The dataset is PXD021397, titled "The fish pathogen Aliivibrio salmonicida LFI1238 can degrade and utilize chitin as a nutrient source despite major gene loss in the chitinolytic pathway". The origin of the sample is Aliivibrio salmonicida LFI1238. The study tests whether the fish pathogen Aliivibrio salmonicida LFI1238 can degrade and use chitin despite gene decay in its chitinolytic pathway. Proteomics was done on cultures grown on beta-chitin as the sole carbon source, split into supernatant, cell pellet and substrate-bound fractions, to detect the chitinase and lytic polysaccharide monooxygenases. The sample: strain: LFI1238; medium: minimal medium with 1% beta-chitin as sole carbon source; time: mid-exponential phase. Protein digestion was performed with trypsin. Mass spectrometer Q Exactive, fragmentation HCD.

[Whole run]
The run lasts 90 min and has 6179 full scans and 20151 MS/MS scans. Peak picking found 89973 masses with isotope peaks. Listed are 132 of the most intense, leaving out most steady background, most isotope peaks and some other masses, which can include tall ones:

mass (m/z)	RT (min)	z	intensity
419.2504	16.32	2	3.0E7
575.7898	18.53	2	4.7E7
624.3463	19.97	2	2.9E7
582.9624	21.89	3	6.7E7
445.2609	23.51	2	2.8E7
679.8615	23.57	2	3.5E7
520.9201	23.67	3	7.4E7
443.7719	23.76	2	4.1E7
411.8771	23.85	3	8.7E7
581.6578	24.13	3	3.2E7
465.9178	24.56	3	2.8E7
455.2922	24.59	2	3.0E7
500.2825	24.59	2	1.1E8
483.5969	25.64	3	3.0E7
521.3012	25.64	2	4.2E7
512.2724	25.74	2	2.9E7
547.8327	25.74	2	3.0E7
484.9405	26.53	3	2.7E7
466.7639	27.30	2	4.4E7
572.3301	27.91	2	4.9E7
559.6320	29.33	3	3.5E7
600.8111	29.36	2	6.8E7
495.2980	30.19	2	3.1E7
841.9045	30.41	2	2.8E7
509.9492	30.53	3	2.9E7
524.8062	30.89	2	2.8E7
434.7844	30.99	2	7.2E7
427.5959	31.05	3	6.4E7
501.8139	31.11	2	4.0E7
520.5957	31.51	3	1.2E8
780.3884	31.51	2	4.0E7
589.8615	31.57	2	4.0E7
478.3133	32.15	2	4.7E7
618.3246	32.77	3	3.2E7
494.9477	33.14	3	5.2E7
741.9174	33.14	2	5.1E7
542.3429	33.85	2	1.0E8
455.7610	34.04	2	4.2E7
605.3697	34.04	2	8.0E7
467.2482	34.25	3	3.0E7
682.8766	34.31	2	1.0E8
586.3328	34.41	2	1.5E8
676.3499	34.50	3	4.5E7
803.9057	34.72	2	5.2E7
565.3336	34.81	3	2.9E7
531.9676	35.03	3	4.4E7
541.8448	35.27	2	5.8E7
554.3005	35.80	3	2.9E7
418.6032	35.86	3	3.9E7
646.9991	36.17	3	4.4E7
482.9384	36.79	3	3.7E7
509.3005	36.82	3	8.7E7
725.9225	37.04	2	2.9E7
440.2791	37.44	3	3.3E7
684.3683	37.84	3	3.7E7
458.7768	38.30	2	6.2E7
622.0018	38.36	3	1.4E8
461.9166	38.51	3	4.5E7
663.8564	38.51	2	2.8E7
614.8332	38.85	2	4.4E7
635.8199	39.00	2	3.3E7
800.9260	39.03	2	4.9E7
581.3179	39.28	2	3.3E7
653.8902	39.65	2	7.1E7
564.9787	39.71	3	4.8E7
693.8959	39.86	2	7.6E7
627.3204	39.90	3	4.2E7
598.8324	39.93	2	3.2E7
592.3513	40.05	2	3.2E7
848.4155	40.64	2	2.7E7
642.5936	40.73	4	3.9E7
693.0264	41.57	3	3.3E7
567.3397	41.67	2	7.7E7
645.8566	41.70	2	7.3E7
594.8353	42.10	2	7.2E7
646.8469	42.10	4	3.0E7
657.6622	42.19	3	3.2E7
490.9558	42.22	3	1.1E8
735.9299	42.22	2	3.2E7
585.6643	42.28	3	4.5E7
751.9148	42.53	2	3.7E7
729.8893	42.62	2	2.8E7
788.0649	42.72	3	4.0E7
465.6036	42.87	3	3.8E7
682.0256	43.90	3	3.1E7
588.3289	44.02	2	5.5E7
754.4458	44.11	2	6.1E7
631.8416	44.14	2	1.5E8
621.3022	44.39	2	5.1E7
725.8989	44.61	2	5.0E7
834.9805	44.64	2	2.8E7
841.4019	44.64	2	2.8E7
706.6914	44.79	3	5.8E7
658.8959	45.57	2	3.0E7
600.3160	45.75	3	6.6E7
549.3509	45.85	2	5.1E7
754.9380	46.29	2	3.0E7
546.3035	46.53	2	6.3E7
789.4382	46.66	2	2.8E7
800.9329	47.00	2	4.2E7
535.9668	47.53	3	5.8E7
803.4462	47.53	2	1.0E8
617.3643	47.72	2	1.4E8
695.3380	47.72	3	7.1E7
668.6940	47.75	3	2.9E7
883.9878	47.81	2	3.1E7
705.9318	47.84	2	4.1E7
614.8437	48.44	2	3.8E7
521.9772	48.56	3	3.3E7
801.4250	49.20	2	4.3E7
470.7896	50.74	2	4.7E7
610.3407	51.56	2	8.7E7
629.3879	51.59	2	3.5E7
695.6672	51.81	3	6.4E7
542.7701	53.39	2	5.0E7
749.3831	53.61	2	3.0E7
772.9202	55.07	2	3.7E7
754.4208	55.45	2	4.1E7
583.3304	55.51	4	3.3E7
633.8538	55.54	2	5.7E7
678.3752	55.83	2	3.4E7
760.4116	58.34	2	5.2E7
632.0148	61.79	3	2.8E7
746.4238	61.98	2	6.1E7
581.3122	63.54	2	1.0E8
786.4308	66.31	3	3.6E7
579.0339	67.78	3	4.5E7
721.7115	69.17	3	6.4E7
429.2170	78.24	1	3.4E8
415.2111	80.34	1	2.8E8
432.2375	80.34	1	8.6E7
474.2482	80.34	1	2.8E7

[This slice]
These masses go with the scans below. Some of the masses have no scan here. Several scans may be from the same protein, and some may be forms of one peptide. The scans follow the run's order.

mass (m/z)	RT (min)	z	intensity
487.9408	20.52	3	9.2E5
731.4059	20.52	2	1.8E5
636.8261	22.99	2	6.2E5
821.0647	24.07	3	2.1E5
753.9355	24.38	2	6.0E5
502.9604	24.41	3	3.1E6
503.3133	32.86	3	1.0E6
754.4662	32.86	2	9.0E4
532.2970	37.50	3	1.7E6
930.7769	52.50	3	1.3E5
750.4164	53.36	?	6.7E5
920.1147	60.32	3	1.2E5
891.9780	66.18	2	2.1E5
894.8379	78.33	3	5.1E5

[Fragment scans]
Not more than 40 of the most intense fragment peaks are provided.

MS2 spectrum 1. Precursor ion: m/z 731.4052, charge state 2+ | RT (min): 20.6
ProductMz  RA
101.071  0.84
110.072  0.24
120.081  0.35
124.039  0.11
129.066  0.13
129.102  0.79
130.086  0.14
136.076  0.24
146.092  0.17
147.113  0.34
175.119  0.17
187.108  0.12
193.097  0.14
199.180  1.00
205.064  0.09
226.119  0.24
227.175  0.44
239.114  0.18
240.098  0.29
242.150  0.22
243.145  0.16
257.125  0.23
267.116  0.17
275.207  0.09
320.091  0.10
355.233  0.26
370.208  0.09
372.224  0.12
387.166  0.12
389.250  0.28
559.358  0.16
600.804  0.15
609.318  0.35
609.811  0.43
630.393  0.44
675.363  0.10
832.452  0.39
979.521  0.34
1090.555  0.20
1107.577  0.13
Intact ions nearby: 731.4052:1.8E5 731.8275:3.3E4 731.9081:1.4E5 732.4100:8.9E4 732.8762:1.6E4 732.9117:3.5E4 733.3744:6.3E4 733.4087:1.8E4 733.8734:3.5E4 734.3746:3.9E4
Best candidate: LLQQFSDAGINKK - almost certain, 99%
Ion assignments: 199.180 = a2, 101.071 = immonium Q, 129.102 = y1-H2O, 227.175 = b2, 630.393 = y6, 609.811 = y11-NH3 2+, 832.452 = y8, 120.081 = immonium F, 609.318 = y11-H2O 2+, 979.521 = y9, 147.113 = y1, 389.250 = y3, 355.233 = b3, 257.125 = internal QQ, 242.150 = internal LQ, 1090.555 = y10-NH3, 243.145 = internal NK, 559.358 = y5, 130.086 = y1-NH3, 1107.577 = y10, 129.066 = internal AG, 372.224 = y3-NH3, 275.207 = y2, 370.208 = internal LQQ

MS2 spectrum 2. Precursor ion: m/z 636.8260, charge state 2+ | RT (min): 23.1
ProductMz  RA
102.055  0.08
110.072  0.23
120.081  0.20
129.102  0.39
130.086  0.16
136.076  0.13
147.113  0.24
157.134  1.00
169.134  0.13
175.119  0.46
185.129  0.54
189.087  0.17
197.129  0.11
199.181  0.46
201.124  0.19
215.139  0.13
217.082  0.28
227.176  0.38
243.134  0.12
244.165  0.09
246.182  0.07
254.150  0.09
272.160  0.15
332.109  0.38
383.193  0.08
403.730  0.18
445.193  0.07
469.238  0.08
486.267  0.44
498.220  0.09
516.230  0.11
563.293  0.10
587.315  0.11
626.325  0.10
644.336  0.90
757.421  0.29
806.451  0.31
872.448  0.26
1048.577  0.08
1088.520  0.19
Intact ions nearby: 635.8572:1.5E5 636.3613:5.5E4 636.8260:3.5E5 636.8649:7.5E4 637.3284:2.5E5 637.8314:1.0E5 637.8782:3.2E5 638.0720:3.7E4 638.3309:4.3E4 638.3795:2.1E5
Best candidate: ALSEDIGTPVDR - almost certain, 99%
Ion assignments: 157.134 = a2, 644.336 = y6, 185.129 = b2, 175.119 = y1, 486.267 = y4, 332.109 = internal SED, 757.421 = y7, 217.082 = internal SE, 872.448 = y8, 201.124 = internal LS, 1088.520 = y10, 189.087 = internal SE-CO, 272.160 = b3, 169.134 = internal PV-CO, 197.129 = internal PV, 516.230 = b5, 587.315 = y5, 626.325 = y6-H2O, 244.165 = a3, 254.150 = b3-H2O, 498.220 = b5-H2O, 383.193 = b4-H2O, 469.238 = y4-NH3, 102.055 = immonium E, 445.193 = internal LSED

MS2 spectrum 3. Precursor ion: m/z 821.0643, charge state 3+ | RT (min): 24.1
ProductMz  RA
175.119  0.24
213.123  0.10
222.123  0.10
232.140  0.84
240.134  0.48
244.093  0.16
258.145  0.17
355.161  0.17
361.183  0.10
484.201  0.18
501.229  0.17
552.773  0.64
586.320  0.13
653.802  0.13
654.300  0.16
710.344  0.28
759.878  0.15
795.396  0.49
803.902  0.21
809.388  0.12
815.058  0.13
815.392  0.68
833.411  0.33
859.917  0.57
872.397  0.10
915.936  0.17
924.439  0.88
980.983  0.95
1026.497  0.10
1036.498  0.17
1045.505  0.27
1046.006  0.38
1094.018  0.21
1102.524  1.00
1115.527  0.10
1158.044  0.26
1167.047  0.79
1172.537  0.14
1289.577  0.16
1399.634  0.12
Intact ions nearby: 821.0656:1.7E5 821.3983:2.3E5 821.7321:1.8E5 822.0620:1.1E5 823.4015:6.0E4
Best candidate: KENELEEAVLSDRDNSATVEGR - almost certain, 99%
Ion assignments: 1102.524 = y20 2+, 980.983 = y18 2+, 924.439 = y17 2+, 232.140 = y2, 1167.047 = y21 2+, 815.392 = parent-NH3 3+, 552.773 = y10 2+, 859.917 = y16 2+, 795.396 = y15 2+, 240.134 = b2-H2O, 1046.006 = y19 2+ M+1, 833.411 = y8, 710.344 = y13 2+, 1045.505 = y19 2+, 1158.044 = y21-H2O 2+, 175.119 = y1, 1094.018 = y20-NH3 2+, 484.201 = b4-NH3, 355.161 = b3-NH3, 1036.498 = y19-H2O 2+, 501.229 = b4, 258.145 = b2, 244.093 = internal EN, 654.300 = y12 2+ M+1, 1289.577 = y12-NH3, 759.878 = y14 2+, 815.058 = parent-H2O 3+, 653.802 = y12 2+, 361.183 = y3, 872.397 = b7, 1115.527 = b20 2+

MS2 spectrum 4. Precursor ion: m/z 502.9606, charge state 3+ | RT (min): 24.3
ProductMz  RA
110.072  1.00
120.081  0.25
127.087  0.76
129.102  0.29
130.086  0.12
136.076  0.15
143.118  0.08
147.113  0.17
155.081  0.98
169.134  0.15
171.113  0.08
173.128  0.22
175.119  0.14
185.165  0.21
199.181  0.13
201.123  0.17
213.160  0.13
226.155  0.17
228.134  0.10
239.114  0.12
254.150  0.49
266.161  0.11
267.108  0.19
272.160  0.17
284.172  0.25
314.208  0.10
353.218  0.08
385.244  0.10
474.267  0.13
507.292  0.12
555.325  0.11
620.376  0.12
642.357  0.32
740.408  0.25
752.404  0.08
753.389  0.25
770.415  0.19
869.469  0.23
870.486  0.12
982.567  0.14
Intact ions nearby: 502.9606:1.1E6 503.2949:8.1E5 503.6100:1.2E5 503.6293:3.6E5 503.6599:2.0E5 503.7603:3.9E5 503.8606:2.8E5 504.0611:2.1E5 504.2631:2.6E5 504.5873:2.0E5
Best candidate: GPVATVLVQSGTLHK - almost certain, 99%
Ion assignments: 110.072 = immonium H, 155.081 = b2, 127.087 = a2, 254.150 = b3, 642.357 = y6, 129.102 = y1-H2O, 753.389 = y7-NH3, 284.172 = y2, 173.128 = internal TV-CO, 185.165 = internal VL-CO, 770.415 = y7, 226.155 = a3, 147.113 = y1, 201.123 = internal TV, 272.160 = internal VAT, 982.567 = y9, 213.160 = internal VL, 507.292 = b6-H2O, 620.376 = b7-H2O, 130.086 = y1-NH3, 266.161 = y2-H2O, 555.325 = y5, 228.134 = internal VQ, 314.208 = internal TVL, 385.244 = internal ATVL, 752.404 = y7-H2O, 171.113 = internal VA, 143.118 = internal VA-CO

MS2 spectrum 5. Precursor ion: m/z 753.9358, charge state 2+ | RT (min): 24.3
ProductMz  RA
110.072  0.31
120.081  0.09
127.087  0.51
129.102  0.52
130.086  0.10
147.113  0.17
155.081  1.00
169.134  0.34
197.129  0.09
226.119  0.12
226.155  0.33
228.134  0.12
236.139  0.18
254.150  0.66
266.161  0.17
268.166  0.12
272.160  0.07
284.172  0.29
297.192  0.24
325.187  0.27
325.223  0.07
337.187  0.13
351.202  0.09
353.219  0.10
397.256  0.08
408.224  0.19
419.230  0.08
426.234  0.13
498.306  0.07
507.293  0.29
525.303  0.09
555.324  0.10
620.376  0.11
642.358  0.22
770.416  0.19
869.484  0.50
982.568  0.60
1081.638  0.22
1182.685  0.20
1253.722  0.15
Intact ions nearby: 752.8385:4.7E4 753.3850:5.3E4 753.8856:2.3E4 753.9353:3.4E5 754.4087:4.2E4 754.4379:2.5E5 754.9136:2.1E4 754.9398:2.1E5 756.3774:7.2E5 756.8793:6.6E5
Same neutral mass as scan 4, in a different charge state and at about the same time. Recurring here: that scan's b2, b3, y1, y2, y5, y6, y7 and y9.
Best candidate: GPVATVLVQSGTLHK - almost certain, 99%
Ion assignments: 155.081 = b2, 254.150 = b3, 982.568 = y9, 129.102 = y1-H2O, 127.087 = a2, 869.484 = y8, 169.134 = internal PV-CO, 226.155 = a3, 110.072 = immonium H, 507.293 = b6-H2O, 284.172 = y2, 325.187 = b4, 297.192 = a4, 1081.638 = y10, 642.358 = y6, 1182.685 = y11, 770.416 = y7, 408.224 = b5-H2O, 236.139 = b3-H2O, 266.161 = y2-H2O, 147.113 = y1, 1253.722 = y12, 426.234 = b5, 228.134 = internal VQ, 268.166 = internal PVA, 620.376 = b7-H2O, 130.086 = y1-NH3, 555.324 = y5, 197.129 = internal PV, 525.303 = b6, 397.256 = y3, 498.306 = y4, 272.160 = internal VAT

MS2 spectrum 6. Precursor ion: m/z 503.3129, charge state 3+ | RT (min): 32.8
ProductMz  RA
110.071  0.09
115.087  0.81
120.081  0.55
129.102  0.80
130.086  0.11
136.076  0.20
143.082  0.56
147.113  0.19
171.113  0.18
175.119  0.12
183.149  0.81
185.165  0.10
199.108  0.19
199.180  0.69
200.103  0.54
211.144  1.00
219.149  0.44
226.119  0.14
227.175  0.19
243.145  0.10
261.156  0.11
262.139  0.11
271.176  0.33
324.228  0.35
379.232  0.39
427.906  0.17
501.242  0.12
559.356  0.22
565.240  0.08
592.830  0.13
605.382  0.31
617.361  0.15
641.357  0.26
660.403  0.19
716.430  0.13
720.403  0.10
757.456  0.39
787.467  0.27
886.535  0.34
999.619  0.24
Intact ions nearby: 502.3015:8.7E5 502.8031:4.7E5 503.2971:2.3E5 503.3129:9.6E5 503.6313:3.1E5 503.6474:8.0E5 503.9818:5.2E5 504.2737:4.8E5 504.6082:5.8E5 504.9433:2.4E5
Best candidate: AAGVPLIVAVNKIDK - almost certain, 99%
Ion assignments: 115.087 = a2, 129.102 = y1-H2O, 143.082 = b2, 200.103 = b3, 324.228 = internal PLI, 886.535 = y8, 605.382 = y11 2+, 787.467 = y7, 999.619 = y9, 147.113 = y1, 617.361 = y5, 716.430 = y6, 130.086 = y1-NH3, 262.139 = y2

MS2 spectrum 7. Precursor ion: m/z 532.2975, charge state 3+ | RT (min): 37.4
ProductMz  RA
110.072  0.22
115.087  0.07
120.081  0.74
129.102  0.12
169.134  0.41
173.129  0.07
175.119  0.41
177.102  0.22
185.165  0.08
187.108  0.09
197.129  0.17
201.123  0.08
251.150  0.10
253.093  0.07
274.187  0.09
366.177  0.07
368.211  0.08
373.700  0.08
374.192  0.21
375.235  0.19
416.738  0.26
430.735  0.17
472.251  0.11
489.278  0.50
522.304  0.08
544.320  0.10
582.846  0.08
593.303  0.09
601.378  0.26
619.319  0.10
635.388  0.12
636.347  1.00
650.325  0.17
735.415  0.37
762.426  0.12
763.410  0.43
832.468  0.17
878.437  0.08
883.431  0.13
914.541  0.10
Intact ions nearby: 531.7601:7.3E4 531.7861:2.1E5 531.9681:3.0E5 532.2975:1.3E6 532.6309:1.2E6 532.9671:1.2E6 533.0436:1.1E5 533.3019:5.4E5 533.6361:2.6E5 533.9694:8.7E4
Best candidate: GGQVHLGLPVFNTVR with an M+1 precursor - highly likely, 90%
Ion assignments: 636.347 = y5, 120.081 = immonium F, 489.278 = y4, 175.119 = y1, 169.134 = internal PV-CO, 735.415 = y6, 416.738 = y7 2+, 110.072 = immonium H, 375.235 = y3, 197.129 = internal PV, 832.468 = y7, 762.426 = b8, 472.251 = y4-NH3, 251.150 = internal HL, 619.319 = y5-NH3, 274.187 = y2, 201.123 = internal TV, 368.211 = y6 2+, 173.129 = internal TV-CO

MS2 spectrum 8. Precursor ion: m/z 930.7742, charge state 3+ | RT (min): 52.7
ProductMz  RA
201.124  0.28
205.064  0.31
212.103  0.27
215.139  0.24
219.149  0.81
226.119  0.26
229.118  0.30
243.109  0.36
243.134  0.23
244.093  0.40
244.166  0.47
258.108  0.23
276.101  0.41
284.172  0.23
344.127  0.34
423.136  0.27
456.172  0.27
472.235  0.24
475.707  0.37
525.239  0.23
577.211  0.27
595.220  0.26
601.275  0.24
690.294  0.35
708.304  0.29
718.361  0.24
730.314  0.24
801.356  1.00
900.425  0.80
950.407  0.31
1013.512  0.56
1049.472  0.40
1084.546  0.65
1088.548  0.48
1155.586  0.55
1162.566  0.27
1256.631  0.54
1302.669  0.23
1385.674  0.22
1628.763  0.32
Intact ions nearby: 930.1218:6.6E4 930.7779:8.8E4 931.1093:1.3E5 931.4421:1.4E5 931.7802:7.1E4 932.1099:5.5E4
Best candidate: M[Oxidation]GAM[Oxidation]ATINQVIDQETAALVAEEMGHK - almost certain, 99%
Ion assignments: 801.356 = y7, 900.425 = y8, 1084.546 = y10, 1013.512 = y9, 1155.586 = y11, 1256.631 = y12, 276.101 = b3, 244.093 = internal DQ, 1049.472 = b10, 243.109 = internal NQ, 690.294 = b7-H2O, 1628.763 = y15, 205.064 = b2, 950.407 = b9, 229.118 = internal ID, 708.304 = b7, 201.124 = internal ID-CO, 212.103 = b3-CH4SO, 577.211 = b6-H2O, 1162.566 = b11, 423.136 = b4, 595.220 = b6, 472.235 = y4, 215.139 = internal TI, 601.275 = y5, 730.314 = y6, 284.172 = y2, 258.108 = internal QE, 1385.674 = y13

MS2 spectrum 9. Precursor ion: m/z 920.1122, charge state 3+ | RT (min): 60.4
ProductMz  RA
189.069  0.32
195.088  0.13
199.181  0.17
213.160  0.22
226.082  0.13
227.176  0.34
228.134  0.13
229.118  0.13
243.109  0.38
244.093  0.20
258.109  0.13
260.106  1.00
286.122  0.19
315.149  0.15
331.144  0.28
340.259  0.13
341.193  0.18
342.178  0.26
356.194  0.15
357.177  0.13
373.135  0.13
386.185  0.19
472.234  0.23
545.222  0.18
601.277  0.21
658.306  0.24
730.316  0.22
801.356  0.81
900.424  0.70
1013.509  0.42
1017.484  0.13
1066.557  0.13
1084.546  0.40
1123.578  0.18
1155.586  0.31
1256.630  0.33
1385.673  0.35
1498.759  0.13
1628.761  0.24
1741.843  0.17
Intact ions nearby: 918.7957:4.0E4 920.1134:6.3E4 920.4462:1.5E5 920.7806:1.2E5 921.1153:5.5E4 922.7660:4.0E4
Compared with scan 8, the neutral mass is about 31.99 Da lighter. The peaks in common include scan 8's y7, y8, y9, y10, y11, y12, y13 and y15. Shifted by that mass: that scan's b10 to 1017.484.
Best candidate: MGAMATINQVIDQETAALVAEEMGHK - almost certain, 99%
Ion assignments: 260.106 = b3, 801.356 = y7, 900.424 = y8, 1013.509 = y9, 1084.546 = y10, 243.109 = internal NQ, 1385.673 = y13, 1256.630 = y12, 189.069 = b2, 1155.586 = y11, 331.144 = internal GAMA, 342.178 = internal NQV, 658.306 = b7-H2O, 1628.761 = y15, 472.234 = y4, 213.160 = internal VI, 730.316 = y6, 601.277 = y5, 244.093 = internal DQ, 341.193 = y3, 545.222 = b6-H2O, 1741.843 = y16, 356.194 = internal INQ, 1017.484 = b10, 195.088 = internal GH, 229.118 = internal ID, 258.109 = internal QE, 228.134 = internal IN, 373.135 = b4-H2O, 357.177 = internal IDQ

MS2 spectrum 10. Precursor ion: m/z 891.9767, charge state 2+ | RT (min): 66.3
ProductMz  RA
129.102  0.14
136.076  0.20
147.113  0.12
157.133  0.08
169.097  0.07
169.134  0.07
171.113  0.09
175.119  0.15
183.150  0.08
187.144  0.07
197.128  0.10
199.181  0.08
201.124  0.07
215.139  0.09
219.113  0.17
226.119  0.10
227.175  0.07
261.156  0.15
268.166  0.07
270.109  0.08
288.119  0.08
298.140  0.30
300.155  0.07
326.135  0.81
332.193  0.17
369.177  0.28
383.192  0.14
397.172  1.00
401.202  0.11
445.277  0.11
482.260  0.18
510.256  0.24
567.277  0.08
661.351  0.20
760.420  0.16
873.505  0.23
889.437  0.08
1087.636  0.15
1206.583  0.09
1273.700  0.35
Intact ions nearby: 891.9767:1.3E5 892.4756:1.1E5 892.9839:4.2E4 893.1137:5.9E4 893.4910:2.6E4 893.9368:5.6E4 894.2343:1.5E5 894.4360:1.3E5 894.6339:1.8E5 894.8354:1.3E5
Best candidate: [Gln->pyro-Glu]-QDVAIGETIIVSELANK - almost certain, 99%
Ion assignments: 397.172 = b4, 326.135 = b3, 1273.700 = y12, 298.140 = a3, 369.177 = a4, 510.256 = b5, 873.505 = y8, 661.351 = y6, 482.260 = a5, 332.193 = y3, 760.420 = y7, 261.156 = y2, 1087.636 = y10, 129.102 = y1-H2O, 147.113 = y1, 445.277 = y4, 401.202 = internal IGET, 197.128 = internal TI-H2O, 215.139 = internal TI, 171.113 = internal VA, 199.181 = internal II-CO, 567.277 = b6, 288.119 = internal GET, 270.109 = internal GET-H2O, 187.144 = internal TI-CO, 300.155 = internal IGE, 227.175 = internal II

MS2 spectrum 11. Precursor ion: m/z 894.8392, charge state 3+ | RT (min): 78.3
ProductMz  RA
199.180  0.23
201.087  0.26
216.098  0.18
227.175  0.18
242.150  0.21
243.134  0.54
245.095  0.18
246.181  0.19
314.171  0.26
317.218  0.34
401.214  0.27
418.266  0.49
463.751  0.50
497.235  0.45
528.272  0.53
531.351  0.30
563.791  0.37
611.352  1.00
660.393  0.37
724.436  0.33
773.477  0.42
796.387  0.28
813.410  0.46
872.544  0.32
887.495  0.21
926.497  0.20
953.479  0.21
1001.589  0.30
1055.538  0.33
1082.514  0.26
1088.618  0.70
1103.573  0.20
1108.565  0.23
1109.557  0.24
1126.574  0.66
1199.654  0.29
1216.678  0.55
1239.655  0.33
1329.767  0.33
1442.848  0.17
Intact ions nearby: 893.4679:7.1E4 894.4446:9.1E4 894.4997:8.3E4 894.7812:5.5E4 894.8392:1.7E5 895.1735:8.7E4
Best candidate: QGTNIEGLLEAILLQSEVLELTAVK with an M+1 precursor - almost certain, 99%
Ion assignments: 1088.618 = y10, 1126.574 = b11, 1216.678 = y11, 243.134 = internal IE, 418.266 = y4, 813.410 = b8, 497.235 = b5-NH3, 773.477 = y7, 660.393 = y6, 317.218 = y3, 1329.767 = y12, 1055.538 = b10, 1239.655 = b12, 872.544 = y8, 531.351 = y5, 1001.589 = y9, 1199.654 = y11-NH3, 796.387 = b8-NH3, 314.171 = internal LEA, 201.087 = internal EA, 1109.557 = b11-NH3, 199.180 = internal LL-CO, 1108.565 = b11-H2O, 242.150 = internal LQ, 926.497 = b9, 246.181 = y2, 227.175 = internal LL, 216.098 = internal TN, 1442.848 = y13

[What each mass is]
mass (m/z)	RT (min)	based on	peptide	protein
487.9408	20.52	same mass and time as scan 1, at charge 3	LLQQFSDAGINKK	infB
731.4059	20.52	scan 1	LLQQFSDAGINKK	infB
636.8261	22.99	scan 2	ALSEDIGTPVDR	infB
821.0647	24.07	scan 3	KENELEEAVLSDRDNSATVEGR	infB
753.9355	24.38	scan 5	GPVATVLVQSGTLHK	infB
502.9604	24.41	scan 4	GPVATVLVQSGTLHK	infB
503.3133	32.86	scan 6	AAGVPLIVAVNKIDK	infB
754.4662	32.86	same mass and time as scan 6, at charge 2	AAGVPLIVAVNKIDK	infB
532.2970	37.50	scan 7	GGQVHLGLPVFNTVR with an M+1 precursor	sucD
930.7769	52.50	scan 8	M[Oxidation]GAM[Oxidation]ATINQVIDQETAALVAEEMGHK	infB
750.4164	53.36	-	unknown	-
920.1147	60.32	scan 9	MGAMATINQVIDQETAALVAEEMGHK	infB
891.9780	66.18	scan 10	[Gln->pyro-Glu]-QDVAIGETIIVSELANK	infB
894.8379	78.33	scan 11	QGTNIEGLLEAILLQSEVLELTAVK with an M+1 precursor	infB

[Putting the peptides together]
- Scans 1, 2, 3, 4, 5, 6, 8, 9, 10 and 11: 8 peptides of Translation initiation factor IF-2 (infB, B6ENE2). These scans cover residues 8-32, 309-325, 340-365, 370-391, 489-503, 538-562 and 580-594 of its 891 residues.